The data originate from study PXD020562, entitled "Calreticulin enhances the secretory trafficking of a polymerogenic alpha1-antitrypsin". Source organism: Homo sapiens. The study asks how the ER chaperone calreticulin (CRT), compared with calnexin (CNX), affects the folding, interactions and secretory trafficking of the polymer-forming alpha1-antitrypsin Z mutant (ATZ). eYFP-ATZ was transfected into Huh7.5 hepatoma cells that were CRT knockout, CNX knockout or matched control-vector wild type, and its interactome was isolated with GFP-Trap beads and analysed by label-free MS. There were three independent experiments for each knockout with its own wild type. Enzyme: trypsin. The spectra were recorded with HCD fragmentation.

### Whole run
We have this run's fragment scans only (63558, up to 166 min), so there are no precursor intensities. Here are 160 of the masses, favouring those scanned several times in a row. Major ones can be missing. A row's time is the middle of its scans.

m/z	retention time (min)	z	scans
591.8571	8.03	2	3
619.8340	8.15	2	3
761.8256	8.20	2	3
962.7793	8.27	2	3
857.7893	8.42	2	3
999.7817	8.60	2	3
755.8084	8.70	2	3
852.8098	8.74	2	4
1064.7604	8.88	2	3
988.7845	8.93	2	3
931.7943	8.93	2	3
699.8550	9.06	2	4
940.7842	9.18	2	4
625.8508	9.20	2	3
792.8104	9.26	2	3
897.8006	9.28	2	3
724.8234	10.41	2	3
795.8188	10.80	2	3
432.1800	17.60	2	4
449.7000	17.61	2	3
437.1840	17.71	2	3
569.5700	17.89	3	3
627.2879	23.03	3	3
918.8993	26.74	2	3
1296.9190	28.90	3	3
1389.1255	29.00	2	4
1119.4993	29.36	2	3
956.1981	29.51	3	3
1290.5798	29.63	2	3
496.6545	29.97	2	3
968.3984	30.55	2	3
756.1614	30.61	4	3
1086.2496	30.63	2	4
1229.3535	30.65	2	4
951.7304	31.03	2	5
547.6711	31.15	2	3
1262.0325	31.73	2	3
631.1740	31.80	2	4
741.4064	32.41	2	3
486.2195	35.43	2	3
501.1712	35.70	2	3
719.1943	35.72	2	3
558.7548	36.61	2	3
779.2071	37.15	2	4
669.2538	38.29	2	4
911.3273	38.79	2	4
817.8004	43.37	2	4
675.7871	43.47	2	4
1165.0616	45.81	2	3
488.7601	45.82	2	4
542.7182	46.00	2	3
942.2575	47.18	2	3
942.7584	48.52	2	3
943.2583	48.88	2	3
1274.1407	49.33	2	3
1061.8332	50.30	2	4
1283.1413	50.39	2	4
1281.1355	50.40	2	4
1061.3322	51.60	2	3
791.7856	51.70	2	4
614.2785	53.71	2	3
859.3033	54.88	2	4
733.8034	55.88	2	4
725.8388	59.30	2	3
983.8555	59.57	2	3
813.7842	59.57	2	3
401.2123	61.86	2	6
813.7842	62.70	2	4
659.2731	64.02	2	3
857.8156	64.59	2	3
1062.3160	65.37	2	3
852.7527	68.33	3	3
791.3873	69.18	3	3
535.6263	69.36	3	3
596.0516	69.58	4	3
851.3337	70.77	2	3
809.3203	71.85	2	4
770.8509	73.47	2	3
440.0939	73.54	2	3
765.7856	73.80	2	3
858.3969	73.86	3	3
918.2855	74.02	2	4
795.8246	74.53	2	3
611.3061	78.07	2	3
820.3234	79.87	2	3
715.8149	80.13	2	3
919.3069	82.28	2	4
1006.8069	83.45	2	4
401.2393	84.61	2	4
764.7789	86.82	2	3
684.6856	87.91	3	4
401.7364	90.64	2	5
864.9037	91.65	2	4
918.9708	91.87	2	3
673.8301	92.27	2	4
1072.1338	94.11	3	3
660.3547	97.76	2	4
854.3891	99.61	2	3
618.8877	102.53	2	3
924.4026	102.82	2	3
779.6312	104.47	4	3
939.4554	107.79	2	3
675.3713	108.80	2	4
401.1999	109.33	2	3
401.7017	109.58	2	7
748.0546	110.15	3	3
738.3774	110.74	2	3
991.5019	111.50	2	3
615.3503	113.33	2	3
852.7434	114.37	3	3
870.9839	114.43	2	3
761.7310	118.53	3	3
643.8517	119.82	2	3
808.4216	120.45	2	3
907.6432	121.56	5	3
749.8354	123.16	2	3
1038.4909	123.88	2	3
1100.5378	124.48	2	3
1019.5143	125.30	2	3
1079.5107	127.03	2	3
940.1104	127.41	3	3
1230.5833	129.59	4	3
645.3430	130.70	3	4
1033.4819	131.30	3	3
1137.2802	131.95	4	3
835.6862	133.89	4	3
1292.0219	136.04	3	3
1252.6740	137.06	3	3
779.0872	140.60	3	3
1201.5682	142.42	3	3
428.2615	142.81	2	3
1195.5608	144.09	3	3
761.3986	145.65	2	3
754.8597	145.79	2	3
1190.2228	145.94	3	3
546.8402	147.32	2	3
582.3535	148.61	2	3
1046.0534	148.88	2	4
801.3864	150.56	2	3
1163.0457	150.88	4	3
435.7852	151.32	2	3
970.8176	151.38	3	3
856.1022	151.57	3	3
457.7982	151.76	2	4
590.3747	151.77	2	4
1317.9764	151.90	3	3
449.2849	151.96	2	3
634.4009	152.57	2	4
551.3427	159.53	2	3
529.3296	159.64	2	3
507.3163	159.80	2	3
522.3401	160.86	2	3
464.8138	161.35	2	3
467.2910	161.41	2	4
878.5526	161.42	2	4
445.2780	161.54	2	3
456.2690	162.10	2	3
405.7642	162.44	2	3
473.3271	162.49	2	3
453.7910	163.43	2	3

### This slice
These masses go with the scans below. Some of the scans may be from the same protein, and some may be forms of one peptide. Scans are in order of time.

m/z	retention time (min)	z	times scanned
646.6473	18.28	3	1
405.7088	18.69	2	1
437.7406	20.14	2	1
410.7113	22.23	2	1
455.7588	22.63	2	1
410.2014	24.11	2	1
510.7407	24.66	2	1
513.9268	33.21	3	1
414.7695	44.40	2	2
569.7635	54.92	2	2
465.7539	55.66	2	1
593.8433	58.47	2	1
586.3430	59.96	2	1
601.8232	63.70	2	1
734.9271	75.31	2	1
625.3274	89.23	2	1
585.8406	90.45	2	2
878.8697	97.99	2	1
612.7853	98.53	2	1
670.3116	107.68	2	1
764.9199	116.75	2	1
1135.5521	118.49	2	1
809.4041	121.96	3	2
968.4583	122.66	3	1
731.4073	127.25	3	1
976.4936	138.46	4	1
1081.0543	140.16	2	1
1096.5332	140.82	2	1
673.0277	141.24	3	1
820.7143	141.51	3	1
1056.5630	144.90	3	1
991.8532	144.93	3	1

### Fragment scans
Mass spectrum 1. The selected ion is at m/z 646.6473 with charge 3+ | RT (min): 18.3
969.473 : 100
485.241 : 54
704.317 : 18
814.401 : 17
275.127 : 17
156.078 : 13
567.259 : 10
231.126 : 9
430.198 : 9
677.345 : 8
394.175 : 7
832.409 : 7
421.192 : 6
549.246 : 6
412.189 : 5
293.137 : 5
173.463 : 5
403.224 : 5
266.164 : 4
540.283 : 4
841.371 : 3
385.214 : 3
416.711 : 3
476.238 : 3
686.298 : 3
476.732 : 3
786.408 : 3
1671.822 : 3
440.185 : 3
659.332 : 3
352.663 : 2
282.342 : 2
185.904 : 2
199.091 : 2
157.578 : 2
Peak labels: none made
Matches: no reliable match

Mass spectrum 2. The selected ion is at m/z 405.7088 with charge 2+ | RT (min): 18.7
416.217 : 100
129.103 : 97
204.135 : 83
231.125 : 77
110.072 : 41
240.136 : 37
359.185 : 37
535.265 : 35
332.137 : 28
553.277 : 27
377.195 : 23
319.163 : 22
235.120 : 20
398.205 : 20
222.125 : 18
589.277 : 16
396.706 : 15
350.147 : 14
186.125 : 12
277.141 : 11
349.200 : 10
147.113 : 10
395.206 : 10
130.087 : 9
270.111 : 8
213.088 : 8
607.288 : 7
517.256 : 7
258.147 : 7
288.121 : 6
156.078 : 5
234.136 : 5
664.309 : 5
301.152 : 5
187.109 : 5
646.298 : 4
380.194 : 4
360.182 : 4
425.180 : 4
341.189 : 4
Peak labels: y1+ at 147.113, y2+ at 204.135, y3+ at 319.163, y4+ at 416.217, y5+ at 553.277, y5++ at 277.141, y6++ at 341.189, b2+ at 258.147, b3+ at 395.206, b5+ at 607.288, b6+ at 664.309, y1-H2O+ at 129.103, y1-NH3+ at 130.087, y2-H2O+ at 186.125, y2-NH3+ at 187.109, y3-H2O+ at 301.152, y4-H2O+ at 398.205, y5-H2O+ at 535.265, b2-H2O+ at 240.136, b3-H2O+ at 377.195, b5-H2O+ at 589.277, b6-H2O+ at 646.298, precursor-H2O++ at 396.706, PD internal at 213.088, HP internal at 235.120, PDG internal at 270.111, HPD internal at 350.147, imm H at 110.072
Matches:
  EKHPDGK, probability 99%
From: ATP-citrate synthase (ACLY, P53396)

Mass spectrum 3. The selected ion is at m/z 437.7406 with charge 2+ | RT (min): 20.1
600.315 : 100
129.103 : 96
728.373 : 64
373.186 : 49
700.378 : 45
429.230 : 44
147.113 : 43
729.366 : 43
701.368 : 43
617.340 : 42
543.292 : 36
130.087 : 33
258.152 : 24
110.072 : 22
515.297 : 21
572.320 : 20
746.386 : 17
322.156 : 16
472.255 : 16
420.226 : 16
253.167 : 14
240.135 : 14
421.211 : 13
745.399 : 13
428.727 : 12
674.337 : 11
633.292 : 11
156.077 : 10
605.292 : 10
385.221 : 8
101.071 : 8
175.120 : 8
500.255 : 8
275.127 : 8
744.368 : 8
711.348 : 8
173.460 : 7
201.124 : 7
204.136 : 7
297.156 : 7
Peak labels: y1+ at 147.113, y6+ at 605.292, b3+ at 385.221, b4+ at 472.255, b5+ at 543.292, b6+ at 600.315, b7+ at 728.373, y1-H2O+ at 129.103, y1-NH3+ at 130.087, y7-NH3+ at 744.368, b2-NH3+ at 253.167, b7-NH3+ at 711.348, a5+ at 515.297, a6+ at 572.320, a7+ at 700.378, precursor-NH3++ at 429.230, imm Q at 101.071
Matches:
  IRDSAGQK, probability 99%
From: 6-phosphogluconate dehydrogenase, decarboxylating (PGD, P52209)

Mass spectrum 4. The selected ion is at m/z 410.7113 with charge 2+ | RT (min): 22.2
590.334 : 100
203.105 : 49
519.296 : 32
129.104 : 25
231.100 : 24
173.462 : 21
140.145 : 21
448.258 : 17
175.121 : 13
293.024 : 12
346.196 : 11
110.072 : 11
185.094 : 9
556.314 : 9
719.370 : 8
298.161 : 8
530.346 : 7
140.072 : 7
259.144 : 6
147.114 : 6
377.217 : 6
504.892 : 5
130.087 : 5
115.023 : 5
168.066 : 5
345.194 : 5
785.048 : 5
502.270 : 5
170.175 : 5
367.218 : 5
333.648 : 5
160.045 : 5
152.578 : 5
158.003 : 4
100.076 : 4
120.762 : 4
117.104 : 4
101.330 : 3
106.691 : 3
Peak labels: y1+ at 175.121, y3+ at 377.217, y4+ at 448.258, y5+ at 519.296, y6+ at 590.334, y7+ at 719.370, b2+ at 231.100, y2-NH3+ at 259.144, y5-NH3+ at 502.270, a2+ at 203.105
Matches:
  TEAAATTR, probability 99%
From: Microtubule-associated protein 4 (MAP4, P27816)

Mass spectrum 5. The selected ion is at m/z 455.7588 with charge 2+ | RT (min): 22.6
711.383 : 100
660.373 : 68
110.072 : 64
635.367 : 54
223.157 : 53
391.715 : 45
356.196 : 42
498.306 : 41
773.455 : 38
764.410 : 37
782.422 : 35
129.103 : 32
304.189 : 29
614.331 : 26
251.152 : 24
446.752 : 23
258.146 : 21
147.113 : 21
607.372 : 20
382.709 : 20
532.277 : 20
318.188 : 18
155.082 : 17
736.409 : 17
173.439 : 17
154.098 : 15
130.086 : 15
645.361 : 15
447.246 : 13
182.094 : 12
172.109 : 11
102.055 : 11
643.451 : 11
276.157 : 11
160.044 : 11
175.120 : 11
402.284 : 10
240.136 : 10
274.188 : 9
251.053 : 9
Peak labels: y1+ at 147.113, y2+ at 276.157, y4+ at 532.277, y5+ at 645.361, y6+ at 782.422, y6++ at 391.715, b5+ at 635.367, b5++ at 318.188, b6+ at 764.410, b6++ at 382.709, y1-H2O+ at 129.103, y1-NH3+ at 130.086, y2-H2O+ at 258.146, a5+ at 607.372, precursor-H2O++ at 446.752, precursor-NH3++ at 447.246, imm E at 102.055, imm H at 110.072
Matches:
  KHLQQEK, probability 80%
From: Outer dense fiber protein 2 (ODF2, Q5BJF6), if the peptide is right

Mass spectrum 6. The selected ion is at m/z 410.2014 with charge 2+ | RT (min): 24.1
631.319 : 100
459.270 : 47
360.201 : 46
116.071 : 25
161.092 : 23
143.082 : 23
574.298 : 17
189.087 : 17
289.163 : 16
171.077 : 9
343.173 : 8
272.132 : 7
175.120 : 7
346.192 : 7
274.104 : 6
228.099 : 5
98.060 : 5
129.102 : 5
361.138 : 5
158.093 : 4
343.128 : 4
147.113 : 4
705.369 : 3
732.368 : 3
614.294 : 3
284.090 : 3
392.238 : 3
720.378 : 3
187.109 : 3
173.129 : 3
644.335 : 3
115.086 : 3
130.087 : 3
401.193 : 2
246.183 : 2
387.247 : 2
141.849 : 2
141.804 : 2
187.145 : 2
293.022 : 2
Peak labels: y1+ at 175.120, y3+ at 289.163, y4+ at 360.201, y5+ at 459.270, y6+ at 574.298, y7+ at 631.319, y8+ at 732.368, b2+ at 189.087, b4+ at 361.138, y1-NH3+ at 158.093, y4-NH3+ at 343.173, y7-NH3+ at 614.294, b2-H2O+ at 171.077, b3-H2O+ at 228.099, b4-H2O+ at 343.128, a2+ at 161.092, TGD internal at 274.104
Matches:
  STGDVAGGR, probability 99%
From: Dipeptidyl peptidase 3 (DPP3, Q9NY33)

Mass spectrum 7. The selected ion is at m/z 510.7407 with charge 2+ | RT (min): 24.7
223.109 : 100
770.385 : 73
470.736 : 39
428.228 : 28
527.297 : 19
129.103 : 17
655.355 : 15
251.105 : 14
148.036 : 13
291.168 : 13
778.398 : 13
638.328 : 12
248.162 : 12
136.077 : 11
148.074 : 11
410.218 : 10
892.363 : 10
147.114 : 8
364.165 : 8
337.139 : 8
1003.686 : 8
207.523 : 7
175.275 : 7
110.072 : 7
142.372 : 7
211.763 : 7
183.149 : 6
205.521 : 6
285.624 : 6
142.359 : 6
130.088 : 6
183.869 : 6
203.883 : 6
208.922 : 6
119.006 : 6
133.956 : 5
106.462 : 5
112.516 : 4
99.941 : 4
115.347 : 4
Peak labels: y1+ at 147.114, y3+ at 291.168, y4+ at 428.228, y5+ at 527.297, y6+ at 655.355, y7+ at 770.385, b2+ at 251.105, y1-H2O+ at 129.103, y1-NH3+ at 130.088, y4-H2O+ at 410.218, y6-NH3+ at 638.328, a2+ at 223.109, imm H at 110.072, imm Y at 136.077
Matches:
  SYDQVHSGK, probability 99%
From: Peroxisomal acyl-coenzyme A oxidase 1 (ACOX1, Q15067)

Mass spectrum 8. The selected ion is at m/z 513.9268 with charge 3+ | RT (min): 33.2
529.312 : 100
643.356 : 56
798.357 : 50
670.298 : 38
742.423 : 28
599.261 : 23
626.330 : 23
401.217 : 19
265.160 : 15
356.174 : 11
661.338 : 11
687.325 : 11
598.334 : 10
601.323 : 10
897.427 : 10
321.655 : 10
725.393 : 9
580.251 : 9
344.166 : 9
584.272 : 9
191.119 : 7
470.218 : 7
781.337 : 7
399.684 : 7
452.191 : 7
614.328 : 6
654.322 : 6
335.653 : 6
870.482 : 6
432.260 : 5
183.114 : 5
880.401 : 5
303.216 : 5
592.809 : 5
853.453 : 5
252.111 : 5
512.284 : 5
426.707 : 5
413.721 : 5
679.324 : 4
Peak labels: y2+ at 303.216, y3+ at 432.260, y4+ at 529.312, y4++ at 265.160, y5+ at 643.356, y6+ at 742.423, y7+ at 870.482, y10++ at 592.809, y11++ at 661.338, b3+ at 356.174, b4+ at 470.218, b5+ at 599.261, b6+ at 670.298, b6++ at 335.653, b7+ at 798.357, b7++ at 399.684, b8+ at 897.427, y4-NH3+ at 512.284, y5-NH3+ at 626.330, y6-NH3+ at 725.393, y7-NH3+ at 853.453, b7-NH3+ at 781.337, b8-NH3+ at 880.401, a2+ at 191.119, HN internal at 252.111, HNEA internal at 452.191
Matches:
  AFHNEAQVNPERK, probability 99%
From: T-complex protein 1 subunit alpha (TCP1, P17987)

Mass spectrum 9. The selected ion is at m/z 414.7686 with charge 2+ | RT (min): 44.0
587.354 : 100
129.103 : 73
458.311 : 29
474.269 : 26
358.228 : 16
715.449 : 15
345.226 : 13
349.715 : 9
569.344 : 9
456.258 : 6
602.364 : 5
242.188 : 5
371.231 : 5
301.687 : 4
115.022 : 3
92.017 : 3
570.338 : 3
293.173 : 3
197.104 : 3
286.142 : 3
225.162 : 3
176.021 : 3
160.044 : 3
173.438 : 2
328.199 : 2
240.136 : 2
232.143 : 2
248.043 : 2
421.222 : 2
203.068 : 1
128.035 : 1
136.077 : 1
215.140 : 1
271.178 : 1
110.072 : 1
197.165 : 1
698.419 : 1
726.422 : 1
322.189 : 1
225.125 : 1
Peak labels: y3+ at 345.226, y4+ at 458.311, y5+ at 587.354, y6+ at 715.449, y6++ at 358.228, b2+ at 242.188, b3+ at 371.231, y2-NH3+ at 271.178, y3-NH3+ at 328.199, y5-H2O+ at 569.344, y6-NH3+ at 698.419, y6-NH3++ at 349.715, b2-NH3+ at 225.162, EIGR internal at 456.258
Matches:
  LKEIGRI, probability 65%

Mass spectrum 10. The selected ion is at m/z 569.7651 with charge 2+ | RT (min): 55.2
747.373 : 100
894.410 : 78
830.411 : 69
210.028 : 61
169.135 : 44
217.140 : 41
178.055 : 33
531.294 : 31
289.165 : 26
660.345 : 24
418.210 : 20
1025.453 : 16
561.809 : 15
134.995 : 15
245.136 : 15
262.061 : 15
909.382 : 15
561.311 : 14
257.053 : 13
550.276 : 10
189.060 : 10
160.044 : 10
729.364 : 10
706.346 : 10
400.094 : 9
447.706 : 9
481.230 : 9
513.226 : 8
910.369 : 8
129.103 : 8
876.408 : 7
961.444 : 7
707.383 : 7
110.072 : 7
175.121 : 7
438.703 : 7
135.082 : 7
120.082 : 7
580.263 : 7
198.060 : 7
Peak labels: y1+ at 175.121, y2+ at 289.165, y3+ at 418.210, y4+ at 531.294, y5+ at 660.345, y6+ at 747.373, y7+ at 894.410, y7++ at 447.706, y8+ at 1025.453, y8++ at 513.226, b2+ at 245.136, y6-H2O+ at 729.364, y7-CH4SO+ at 830.411, y7-H2O++ at 438.703, y8-CH4SO++ at 481.230, a2+ at 217.140
Matches:
  LMM[+15.9949]SELENR, probability 99%
From: Adenylate kinase 4, mitochondrial (AK4, P27144)

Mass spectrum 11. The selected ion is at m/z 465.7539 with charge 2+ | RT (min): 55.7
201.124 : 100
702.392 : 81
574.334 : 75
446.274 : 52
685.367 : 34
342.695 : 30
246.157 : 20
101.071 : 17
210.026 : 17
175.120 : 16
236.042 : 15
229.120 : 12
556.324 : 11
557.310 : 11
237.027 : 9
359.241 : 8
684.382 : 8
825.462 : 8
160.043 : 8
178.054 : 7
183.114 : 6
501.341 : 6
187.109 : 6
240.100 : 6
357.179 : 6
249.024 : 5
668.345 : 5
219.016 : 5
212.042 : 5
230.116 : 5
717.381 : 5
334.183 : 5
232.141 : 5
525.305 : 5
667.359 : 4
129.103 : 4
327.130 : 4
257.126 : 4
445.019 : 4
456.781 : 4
Peak labels: y1+ at 175.120, y2+ at 246.157, y3+ at 359.241, y4+ at 446.274, y5+ at 574.334, y6+ at 702.392, b2+ at 229.120, b3+ at 357.179, y5-H2O+ at 556.324, y5-NH3+ at 557.310, y6-H2O+ at 684.382, y6-NH3+ at 685.367, y6-H2O++ at 342.695, a2+ at 201.124, QQ internal at 257.126, imm Q at 101.071
Matches:
  DLQQSIAR, probability 99%
From: Programmed cell death 6-interacting protein (PDCD6IP, Q8WUM4)

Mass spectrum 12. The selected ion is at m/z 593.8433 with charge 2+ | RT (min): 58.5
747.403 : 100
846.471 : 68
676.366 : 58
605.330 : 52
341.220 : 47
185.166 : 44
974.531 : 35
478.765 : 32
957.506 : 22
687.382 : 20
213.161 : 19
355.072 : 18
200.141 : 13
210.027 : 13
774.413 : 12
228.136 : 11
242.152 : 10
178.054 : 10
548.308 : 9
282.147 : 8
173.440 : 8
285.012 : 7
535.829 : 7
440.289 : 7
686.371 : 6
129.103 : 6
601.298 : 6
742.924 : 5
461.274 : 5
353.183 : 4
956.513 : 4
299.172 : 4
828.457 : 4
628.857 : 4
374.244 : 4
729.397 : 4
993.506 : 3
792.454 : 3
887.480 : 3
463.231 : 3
Peak labels: y3+ at 374.244, y4+ at 461.274, y5+ at 548.308, y6+ at 605.330, y7+ at 676.366, y8+ at 747.403, y9+ at 846.471, y10+ at 974.531, b2+ at 213.161, b3+ at 341.220, b4+ at 440.289, y1-H2O+ at 129.103, y8-H2O+ at 729.397, y9-H2O+ at 828.457, y10-H2O+ at 956.513, y10-NH3+ at 957.506, y10-H2O++ at 478.765, a2+ at 185.166, QV-CO internal at 200.141, QV internal at 228.136, IQ internal at 242.152, QVA internal at 299.172
Matches:
  VIQVAAGSSNLK, probability 99%
From: Aldehyde dehydrogenase, mitochondrial (ALDH2, P05091)

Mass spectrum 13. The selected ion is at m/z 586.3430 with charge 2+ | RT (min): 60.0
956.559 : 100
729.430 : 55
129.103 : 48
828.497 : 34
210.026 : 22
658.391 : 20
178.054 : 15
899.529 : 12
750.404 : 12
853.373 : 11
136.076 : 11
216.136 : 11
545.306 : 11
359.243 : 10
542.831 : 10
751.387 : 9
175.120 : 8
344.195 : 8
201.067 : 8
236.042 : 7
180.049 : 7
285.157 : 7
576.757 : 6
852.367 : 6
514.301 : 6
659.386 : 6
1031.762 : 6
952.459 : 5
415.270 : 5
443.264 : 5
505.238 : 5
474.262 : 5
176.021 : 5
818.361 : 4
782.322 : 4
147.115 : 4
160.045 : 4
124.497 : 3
Peak labels: y1+ at 175.120, y3+ at 359.243, y5+ at 545.306, y6+ at 658.391, y7+ at 729.430, y8+ at 828.497, y9+ at 899.529, y10+ at 956.559, y11++ at 542.831, b2+ at 216.136, b4+ at 344.195, b5+ at 443.264, b6+ at 514.301, a5+ at 415.270
Matches:
  SKGAVAIADAIR, probability 99%
From: Ran GTPase-activating protein 1 (RANGAP1, P46060)

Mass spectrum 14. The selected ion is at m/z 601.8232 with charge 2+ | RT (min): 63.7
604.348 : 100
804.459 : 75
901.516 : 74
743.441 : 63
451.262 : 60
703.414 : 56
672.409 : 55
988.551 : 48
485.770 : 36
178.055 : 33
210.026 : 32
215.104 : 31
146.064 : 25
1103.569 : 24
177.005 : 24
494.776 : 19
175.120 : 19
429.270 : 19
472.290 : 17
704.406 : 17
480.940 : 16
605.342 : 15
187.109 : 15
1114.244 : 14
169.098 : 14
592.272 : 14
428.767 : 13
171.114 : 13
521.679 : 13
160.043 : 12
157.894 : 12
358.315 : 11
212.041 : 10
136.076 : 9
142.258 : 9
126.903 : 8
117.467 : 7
Peak labels: y1+ at 175.120, y5+ at 604.348, y6+ at 703.414, y7+ at 804.459, y8+ at 901.516, y8++ at 451.262, y9+ at 988.551, y9++ at 494.776, y10+ at 1103.569, b2+ at 215.104, y4-H2O+ at 472.290, y9-H2O++ at 485.770, a2+ at 187.109
Matches:
  VDSPTVNTTLR, probability 99%
From: Kinesin light chain 2 (KLC2, Q9H0B6)

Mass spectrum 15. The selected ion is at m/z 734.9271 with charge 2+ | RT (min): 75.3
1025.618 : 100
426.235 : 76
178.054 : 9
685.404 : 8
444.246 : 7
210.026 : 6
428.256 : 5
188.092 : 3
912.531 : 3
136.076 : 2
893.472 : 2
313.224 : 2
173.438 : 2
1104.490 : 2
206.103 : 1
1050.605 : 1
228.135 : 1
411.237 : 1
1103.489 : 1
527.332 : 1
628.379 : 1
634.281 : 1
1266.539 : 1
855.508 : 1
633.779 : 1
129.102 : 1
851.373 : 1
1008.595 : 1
Peak labels: b8+ at 855.508, b8++ at 428.256, b10+ at 1025.618, GVA internal at 228.135
Matches:
  KKAELEGVAVTAPR, probability 25%
From: Coiled-coil domain-containing protein 9 (CCDC9, Q9Y3X0), if the peptide is right

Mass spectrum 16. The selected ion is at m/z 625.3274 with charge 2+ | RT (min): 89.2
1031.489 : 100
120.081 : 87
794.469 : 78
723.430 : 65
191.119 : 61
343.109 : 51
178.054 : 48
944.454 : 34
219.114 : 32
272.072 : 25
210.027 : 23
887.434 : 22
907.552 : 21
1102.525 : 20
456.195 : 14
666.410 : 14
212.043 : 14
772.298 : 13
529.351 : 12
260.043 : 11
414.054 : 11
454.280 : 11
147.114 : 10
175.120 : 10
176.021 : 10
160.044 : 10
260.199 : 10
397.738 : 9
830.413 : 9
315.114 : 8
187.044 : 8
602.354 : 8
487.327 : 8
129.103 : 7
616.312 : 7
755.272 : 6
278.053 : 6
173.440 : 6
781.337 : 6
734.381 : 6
Peak labels: y1+ at 175.120, y4+ at 529.351, y5+ at 666.410, y6+ at 723.430, y7+ at 794.469, y7++ at 397.738, y8+ at 907.552, y8++ at 454.280, b3+ at 272.072, b4+ at 343.109, b5+ at 456.195, b10-H2O+ at 944.454, a4+ at 315.114
Matches:
  C[+39.9949]GAALAGHQLIR, probability 70%
From: DNA-dependent protein kinase catalytic subunit (PRKDC, P78527), if the peptide is right

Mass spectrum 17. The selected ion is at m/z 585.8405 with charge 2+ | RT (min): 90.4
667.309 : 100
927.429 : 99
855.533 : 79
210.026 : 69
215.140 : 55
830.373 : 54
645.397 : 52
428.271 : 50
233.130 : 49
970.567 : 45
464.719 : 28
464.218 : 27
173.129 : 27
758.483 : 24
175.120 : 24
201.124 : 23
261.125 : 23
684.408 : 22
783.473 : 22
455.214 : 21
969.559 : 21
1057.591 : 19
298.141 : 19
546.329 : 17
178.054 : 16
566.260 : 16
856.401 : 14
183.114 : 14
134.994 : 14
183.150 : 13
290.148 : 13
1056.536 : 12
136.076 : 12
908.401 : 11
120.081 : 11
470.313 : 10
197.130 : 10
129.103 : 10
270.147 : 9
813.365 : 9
Peak labels: y5+ at 546.329, y6+ at 645.397, y7+ at 758.483, y8+ at 855.533, y8++ at 428.271, y9+ at 970.567, y10+ at 1057.591, b2+ at 201.124, y1-H2O+ at 129.103, b2-H2O+ at 183.114, b3-H2O+ at 298.141, a2+ at 173.129
Matches:
  LSDPIVNTLAK, probability 99%
From: S-phase kinase-associated protein 2 (SKP2, Q13309)

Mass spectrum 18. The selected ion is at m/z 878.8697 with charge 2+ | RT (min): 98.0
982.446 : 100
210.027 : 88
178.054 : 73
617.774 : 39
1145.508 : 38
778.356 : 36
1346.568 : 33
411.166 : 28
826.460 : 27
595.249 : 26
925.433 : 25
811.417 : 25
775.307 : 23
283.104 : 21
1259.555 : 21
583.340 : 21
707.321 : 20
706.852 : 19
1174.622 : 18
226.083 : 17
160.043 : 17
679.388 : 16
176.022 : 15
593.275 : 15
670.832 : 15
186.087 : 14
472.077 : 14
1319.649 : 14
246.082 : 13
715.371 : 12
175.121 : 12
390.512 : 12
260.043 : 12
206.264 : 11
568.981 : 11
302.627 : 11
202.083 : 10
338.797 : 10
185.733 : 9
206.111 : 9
Peak labels: y1+ at 175.121, y5+ at 593.275, y6+ at 707.321, y7+ at 778.356, y8+ at 925.433, y9+ at 982.446, y10+ at 1145.508, y11+ at 1259.555, y12+ at 1346.568, b3+ at 226.083, b4+ at 283.104, b5+ at 411.166, b8+ at 775.307, GQ internal at 186.087, SN internal at 202.083
Matches:
  GN[-17.0265]AGQSNYGFANSAMER, probability 70%
From: Fatty acid synthase (FASN, P49327), if the peptide is right

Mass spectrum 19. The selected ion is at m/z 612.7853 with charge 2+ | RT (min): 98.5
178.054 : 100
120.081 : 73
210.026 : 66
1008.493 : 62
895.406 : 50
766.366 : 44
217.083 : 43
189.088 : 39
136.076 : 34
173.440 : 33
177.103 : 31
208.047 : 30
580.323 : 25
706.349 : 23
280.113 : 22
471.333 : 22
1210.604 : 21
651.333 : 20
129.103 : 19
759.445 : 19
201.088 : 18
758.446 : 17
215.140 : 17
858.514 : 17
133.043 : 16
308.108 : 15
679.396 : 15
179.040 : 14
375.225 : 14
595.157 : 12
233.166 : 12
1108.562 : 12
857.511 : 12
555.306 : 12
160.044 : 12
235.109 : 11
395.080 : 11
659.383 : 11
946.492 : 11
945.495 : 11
Peak labels: y3+ at 375.225, y5+ at 651.333, y6+ at 766.366, y7+ at 895.406, y8+ at 1008.493, b2+ at 217.083, y1-H2O+ at 129.103, a2+ at 189.088, imm F at 120.081
Matches:
  SELEDFELDK, probability 99%
From: Fanconi anemia group I protein (FANCI, Q9NVI1)

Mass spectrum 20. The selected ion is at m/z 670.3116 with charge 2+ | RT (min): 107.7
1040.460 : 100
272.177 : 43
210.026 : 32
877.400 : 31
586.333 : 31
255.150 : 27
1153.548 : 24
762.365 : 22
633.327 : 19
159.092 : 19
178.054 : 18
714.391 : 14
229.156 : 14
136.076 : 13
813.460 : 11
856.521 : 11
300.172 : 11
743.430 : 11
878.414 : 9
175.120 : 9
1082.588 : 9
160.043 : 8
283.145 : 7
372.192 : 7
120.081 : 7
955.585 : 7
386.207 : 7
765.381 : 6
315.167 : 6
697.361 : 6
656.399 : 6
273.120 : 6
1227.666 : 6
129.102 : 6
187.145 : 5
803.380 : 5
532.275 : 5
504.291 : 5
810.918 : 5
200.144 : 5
Peak labels: y1+ at 175.120, y4+ at 532.275, y5+ at 633.327, y6+ at 762.365, y7+ at 877.400, y8+ at 1040.460, y9+ at 1153.548, b2+ at 300.172, y2-NH3+ at 273.120, a2+ at 272.177, imm Y at 136.076, imm W at 159.092
Matches:
  WLYDETLEDR, probability 99%
From: Dimethyladenosine transferase 2, mitochondrial (TFB2M, Q9H5Q4)

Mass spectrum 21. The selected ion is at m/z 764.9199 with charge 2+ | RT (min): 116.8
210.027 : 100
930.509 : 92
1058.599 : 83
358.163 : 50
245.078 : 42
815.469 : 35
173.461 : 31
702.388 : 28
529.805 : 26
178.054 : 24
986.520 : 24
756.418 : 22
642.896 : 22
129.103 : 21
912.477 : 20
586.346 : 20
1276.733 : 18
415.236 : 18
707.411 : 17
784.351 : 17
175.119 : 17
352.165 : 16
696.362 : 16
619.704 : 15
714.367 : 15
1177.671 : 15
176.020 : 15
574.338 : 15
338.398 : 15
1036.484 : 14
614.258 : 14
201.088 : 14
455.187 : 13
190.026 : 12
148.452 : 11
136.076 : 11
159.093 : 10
Compared with scan 11, the neutral mass is about 598.33 Da heavier. Recurring here: scan 11's y1+, y5+ and y6+.
Peak labels: y1+ at 175.119, y5+ at 574.338, y6+ at 702.388, y7+ at 815.469, y8+ at 930.509, y9+ at 1058.599, y9++ at 529.805, y10++ at 586.346, y11++ at 642.896, y12++ at 707.411, b2+ at 245.078, b3+ at 358.163, b6+ at 714.367, b6-H2O+ at 696.362, precursor-NH3++ at 756.418
Matches:
  DELLKDLQQSIAR, probability 99%
From: Programmed cell death 6-interacting protein (PDCD6IP, Q8WUM4)

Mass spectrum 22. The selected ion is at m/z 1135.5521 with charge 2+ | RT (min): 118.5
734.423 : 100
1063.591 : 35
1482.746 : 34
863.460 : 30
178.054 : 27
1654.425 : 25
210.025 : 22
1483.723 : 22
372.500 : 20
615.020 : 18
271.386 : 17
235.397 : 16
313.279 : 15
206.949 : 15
Peak labels: y6+ at 734.423, y7+ at 863.460, y9+ at 1063.591, y13+ at 1482.746
Matches:
  DVALSSGSAC[+57.0215]TSASLEPSYVLR, probability 60%
From: Cysteine desulfurase (NFS1, Q9Y697), if the peptide is right

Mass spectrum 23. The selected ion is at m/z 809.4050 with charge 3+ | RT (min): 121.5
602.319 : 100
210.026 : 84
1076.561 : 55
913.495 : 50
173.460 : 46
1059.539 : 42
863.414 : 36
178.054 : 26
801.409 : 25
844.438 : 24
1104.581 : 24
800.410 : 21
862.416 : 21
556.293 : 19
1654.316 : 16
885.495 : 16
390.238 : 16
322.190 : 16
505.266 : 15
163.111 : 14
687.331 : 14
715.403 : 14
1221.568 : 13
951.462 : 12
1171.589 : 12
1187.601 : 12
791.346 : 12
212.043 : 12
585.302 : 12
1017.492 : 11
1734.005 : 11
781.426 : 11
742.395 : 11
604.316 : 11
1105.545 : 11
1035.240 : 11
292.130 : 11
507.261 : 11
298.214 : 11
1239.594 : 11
Peak labels: y4+ at 390.238, y5+ at 505.266, y6+ at 602.319, y7+ at 715.403, y8+ at 844.438, y10+ at 1059.539, y11+ at 1187.601, b3+ at 322.190, b5+ at 556.293, b7+ at 800.410, b8+ at 913.495, b9+ at 1076.561, y11-H2O++ at 585.302, YQ internal at 292.130
Matches:
  LAHFSPFLYYQSQELPN[+0.9840]GSVK, probability 98%
From: Na(+)/H(+) exchange regulatory cofactor NHE-RF3 (PDZK1, Q5T2W1) (or a close relative)

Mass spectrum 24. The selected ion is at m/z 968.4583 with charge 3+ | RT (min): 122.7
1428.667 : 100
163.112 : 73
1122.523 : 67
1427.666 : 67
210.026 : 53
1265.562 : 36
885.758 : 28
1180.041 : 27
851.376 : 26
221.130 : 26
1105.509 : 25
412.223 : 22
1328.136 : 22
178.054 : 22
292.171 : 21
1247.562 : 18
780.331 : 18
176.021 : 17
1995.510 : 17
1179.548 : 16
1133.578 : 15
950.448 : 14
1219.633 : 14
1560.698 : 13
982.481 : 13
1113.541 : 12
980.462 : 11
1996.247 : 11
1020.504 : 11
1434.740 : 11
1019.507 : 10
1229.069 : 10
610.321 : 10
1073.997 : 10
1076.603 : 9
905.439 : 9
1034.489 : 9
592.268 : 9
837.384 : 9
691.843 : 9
Peak labels: none made
Matches: no reliable match

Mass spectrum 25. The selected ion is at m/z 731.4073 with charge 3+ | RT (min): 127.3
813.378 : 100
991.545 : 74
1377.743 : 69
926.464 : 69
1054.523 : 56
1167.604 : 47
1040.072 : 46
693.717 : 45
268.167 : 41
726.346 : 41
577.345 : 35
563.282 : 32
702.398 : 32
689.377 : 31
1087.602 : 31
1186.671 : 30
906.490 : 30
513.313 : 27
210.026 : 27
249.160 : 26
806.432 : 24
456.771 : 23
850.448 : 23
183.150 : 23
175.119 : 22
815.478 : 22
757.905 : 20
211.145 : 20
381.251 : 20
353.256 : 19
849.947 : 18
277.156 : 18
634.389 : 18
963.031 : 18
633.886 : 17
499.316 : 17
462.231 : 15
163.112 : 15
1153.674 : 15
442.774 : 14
Peak labels: y1+ at 175.119, y4+ at 462.231, y5+ at 563.282, y6+ at 726.346, y7+ at 813.378, y8+ at 926.464, y9+ at 1054.523, y10+ at 1167.604, y12+ at 1377.743, y12++ at 689.377, y13++ at 757.905, y14++ at 806.432, y15++ at 849.947, y16++ at 906.490, y17++ at 963.031, y18++ at 991.545, y19++ at 1040.072, y19+++ at 693.717, b2+ at 211.145, b3+ at 268.167, b4+ at 381.251, b8+ at 815.478, b9++ at 456.771, b10++ at 513.313, b12++ at 633.886, a2+ at 183.150, a4+ at 353.256, b12++ isotope at 634.389, y15++ isotope at 850.448
Matches:
  IPGLLSPHPLLQLSYTATDR, probability 99%
From: Fatty acid synthase (FASN, P49327)

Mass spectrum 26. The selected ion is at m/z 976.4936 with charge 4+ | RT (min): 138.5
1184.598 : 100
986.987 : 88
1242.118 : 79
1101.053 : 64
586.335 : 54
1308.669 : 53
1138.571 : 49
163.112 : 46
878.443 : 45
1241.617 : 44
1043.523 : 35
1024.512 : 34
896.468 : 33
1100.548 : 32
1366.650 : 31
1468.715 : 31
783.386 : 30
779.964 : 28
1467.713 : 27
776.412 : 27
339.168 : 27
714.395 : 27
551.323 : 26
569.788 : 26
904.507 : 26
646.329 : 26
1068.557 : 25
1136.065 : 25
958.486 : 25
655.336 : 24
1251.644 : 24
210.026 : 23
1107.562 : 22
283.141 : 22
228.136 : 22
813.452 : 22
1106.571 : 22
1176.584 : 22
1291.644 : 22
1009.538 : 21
Peak labels: none made
Matches: unassigned

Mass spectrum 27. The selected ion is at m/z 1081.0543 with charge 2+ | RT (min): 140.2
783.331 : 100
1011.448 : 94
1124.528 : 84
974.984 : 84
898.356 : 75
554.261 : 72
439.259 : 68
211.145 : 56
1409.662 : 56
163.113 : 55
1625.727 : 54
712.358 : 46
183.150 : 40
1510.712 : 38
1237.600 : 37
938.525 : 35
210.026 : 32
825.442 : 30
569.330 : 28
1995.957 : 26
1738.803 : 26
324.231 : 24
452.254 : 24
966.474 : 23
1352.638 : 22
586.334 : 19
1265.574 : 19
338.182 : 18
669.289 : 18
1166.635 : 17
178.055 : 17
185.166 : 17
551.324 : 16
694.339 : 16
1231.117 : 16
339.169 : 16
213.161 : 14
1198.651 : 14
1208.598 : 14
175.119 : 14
Peak labels: y1+ at 175.119, y2+ at 338.182, y4+ at 554.261, y5+ at 669.289, y7+ at 783.331, y8+ at 898.356, y9+ at 1011.448, y10+ at 1124.528, y11+ at 1237.600, y12+ at 1352.638, y13+ at 1409.662, y14+ at 1510.712, y15+ at 1625.727, y16+ at 1738.803, y18++ at 974.984, b2+ at 213.161, y18-NH3++ at 966.474, a2+ at 185.166, PL-CO internal at 183.150, PL internal at 211.145, PLL internal at 324.231, PLLD internal at 439.259
Matches:
  LVPLLDTGDIIIDGGN[+0.9840]SEYR, probability 98%
From: 6-phosphogluconate dehydrogenase, decarboxylating (PGD, P52209)

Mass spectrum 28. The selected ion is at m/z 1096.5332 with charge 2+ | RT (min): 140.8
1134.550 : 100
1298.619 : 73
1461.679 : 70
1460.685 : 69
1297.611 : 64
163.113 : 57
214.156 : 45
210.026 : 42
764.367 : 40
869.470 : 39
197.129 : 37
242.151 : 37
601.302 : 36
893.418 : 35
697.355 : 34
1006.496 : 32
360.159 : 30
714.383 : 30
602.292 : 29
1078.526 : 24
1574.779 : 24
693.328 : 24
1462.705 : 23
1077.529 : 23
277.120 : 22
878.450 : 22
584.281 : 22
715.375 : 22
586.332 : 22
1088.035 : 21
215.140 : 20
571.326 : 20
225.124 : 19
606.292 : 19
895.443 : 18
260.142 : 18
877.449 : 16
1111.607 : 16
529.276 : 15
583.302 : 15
Peak labels: y5+ at 606.292, y6+ at 693.328, y7+ at 764.367, y8+ at 893.418, y9+ at 1006.496, y10+ at 1077.529, y11+ at 1134.550, y12+ at 1297.611, y13+ at 1460.685, b2+ at 242.151, b2-NH3+ at 225.124, b5-H2O+ at 601.302, b5-NH3+ at 602.292, b6-H2O+ at 714.383, b6-NH3+ at 715.375, b7-H2O+ at 877.449, b7-NH3+ at 878.450, a2+ at 214.156, precursor-NH3++ at 1088.035, TI-H2O internal at 197.129, TI internal at 215.140, FE internal at 277.120, y10+ isotope at 1078.526, y12+ isotope at 1298.619, y13+ isotope at 1461.679
Matches:
  QIFETIYYGALEASC[+57.0215]DLAK, probability 99%
From: Ribonucleoside-diphosphate reductase large subunit (RRM1, P23921)

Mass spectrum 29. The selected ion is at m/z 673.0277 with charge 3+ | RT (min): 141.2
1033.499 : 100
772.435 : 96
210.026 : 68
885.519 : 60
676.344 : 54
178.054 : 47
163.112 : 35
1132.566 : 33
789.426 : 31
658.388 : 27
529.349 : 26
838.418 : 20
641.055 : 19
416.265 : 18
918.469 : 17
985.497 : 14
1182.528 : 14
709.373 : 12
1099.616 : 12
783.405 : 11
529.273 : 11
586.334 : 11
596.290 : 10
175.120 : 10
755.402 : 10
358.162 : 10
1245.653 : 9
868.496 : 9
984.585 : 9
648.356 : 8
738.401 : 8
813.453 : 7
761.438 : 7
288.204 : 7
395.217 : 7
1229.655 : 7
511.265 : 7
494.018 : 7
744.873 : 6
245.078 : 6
Peak labels: y1+ at 175.120, y2+ at 288.204, y3+ at 416.265, y4+ at 529.349, y5+ at 658.388, y6+ at 772.435, y7+ at 885.519, y8+ at 984.585, y9+ at 1099.616, b5+ at 529.273, b6+ at 676.344, b7+ at 789.426, b7++ at 395.217, b8+ at 918.469, b9+ at 1033.499, b10+ at 1132.566, b11+ at 1245.653, b13++ at 744.873, y6-NH3+ at 755.402, y7-NH3+ at 868.496, b5-H2O+ at 511.265, a7+ at 761.438, ED internal at 245.078, LED internal at 358.162
Matches:
  RGDVTFLEDVLNEIQLR, probability 99%
From: Probable arginine--tRNA ligase, mitochondrial (RARS2, Q5T160)

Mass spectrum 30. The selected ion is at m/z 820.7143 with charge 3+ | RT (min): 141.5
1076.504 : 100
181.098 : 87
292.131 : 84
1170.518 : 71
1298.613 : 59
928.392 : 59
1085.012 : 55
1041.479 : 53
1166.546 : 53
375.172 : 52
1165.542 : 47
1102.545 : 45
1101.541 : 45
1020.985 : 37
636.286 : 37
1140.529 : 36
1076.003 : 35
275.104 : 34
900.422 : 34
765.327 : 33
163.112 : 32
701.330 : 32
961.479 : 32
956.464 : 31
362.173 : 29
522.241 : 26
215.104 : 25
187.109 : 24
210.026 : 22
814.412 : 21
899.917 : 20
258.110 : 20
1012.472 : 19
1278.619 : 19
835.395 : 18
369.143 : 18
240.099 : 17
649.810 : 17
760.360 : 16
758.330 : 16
Peak labels: none made
Matches: none found

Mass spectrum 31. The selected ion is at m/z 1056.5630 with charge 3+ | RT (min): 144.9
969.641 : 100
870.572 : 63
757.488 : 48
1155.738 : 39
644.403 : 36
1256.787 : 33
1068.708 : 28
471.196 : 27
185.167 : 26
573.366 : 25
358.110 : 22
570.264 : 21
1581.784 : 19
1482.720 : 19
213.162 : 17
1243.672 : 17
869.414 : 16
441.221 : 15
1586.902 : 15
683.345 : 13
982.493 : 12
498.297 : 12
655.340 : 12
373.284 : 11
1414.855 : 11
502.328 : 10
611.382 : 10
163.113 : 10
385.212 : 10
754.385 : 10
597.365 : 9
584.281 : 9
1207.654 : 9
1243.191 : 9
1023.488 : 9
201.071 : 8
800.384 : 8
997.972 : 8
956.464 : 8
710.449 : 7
Peak labels: none made
Matches: no reliable match

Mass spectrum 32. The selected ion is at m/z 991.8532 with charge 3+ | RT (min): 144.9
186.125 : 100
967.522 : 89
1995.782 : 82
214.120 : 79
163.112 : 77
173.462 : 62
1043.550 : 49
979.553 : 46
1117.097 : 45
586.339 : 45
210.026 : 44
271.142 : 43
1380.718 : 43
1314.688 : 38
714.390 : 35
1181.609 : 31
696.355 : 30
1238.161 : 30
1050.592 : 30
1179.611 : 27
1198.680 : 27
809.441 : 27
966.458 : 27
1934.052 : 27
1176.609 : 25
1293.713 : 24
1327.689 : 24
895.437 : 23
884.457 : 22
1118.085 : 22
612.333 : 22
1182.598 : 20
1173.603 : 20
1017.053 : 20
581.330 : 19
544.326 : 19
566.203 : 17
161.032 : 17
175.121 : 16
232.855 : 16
Peak labels: y5+ at 581.330, y6+ at 696.355, y7+ at 809.441, y9+ at 979.553, y10+ at 1050.592, y11+ at 1179.611, y18+ at 1934.052, y18++ at 967.522, y19++ at 1017.053, y21++ at 1117.097, y22++ at 1181.609, y23++ at 1238.161, y26++ at 1380.718, b2+ at 214.120, b3+ at 271.142, b6+ at 612.333, a2+ at 186.125
Matches:
  NVGLDIEAEVPAVKDMLEAGILDTYLGK, probability 90%
From: T-complex protein 1 subunit theta (CCT8, P50990)

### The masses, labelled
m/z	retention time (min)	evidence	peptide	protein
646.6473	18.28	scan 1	no label	-
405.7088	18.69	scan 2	EKHPDGK	ACLY
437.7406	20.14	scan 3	IRDSAGQK	PGD
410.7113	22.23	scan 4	TEAAATTR	MAP4
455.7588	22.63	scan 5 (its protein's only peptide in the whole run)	KHLQQEK (uncertain)	ODF2, if the peptide is right (rests on one peptide)
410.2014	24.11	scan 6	STGDVAGGR	DPP3
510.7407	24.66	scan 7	SYDQVHSGK	ACOX1
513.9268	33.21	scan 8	AFHNEAQVNPERK	TCP1
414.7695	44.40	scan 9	LKEIGRI (uncertain)	-
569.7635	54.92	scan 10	LMM[+15.9949]SELENR	AK4
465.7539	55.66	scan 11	DLQQSIAR	PDCD6IP
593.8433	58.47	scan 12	VIQVAAGSSNLK	ALDH2
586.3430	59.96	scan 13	SKGAVAIADAIR	RANGAP1
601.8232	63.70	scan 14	VDSPTVNTTLR	KLC2
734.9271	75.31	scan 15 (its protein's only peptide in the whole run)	KKAELEGVAVTAPR (only a guess)	CCDC9, if the peptide is right (rests on one peptide)
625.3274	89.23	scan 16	C[+39.9949]GAALAGHQLIR (uncertain)	PRKDC, if the peptide is right
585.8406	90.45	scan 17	LSDPIVNTLAK	SKP2
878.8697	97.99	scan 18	GN[-17.0265]AGQSNYGFANSAMER (uncertain)	FASN, if the peptide is right
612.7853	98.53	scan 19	SELEDFELDK	FANCI
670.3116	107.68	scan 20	WLYDETLEDR	TFB2M
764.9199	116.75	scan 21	DELLKDLQQSIAR	PDCD6IP
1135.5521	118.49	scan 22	DVALSSGSAC[+57.0215]TSASLEPSYVLR (uncertain)	NFS1, if the peptide is right
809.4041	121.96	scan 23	LAHFSPFLYYQSQELPN[+0.9840]GSVK	PDZK1 (or a close relative)
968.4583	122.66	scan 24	no label	-
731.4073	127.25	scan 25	IPGLLSPHPLLQLSYTATDR	FASN
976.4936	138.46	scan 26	no label	-
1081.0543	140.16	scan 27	LVPLLDTGDIIIDGGN[+0.9840]SEYR	PGD
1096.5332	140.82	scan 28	QIFETIYYGALEASC[+57.0215]DLAK	RRM1
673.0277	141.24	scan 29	RGDVTFLEDVLNEIQLR	RARS2
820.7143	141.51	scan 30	no label	-
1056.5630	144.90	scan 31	no label	-
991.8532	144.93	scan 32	NVGLDIEAEVPAVKDMLEAGILDTYLGK	CCT8

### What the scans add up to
- Scans 3 and 27: 2 peptides of 6-phosphogluconate dehydrogenase, decarboxylating (PGD, P52209). These scans cover residues 88-107 and 254-261 of its 483 residues.
- Scans 11 and 21: 2 peptides of Programmed cell death 6-interacting protein (PDCD6IP, Q8WUM4). These scans cover residues 703-715 of its 868 residues.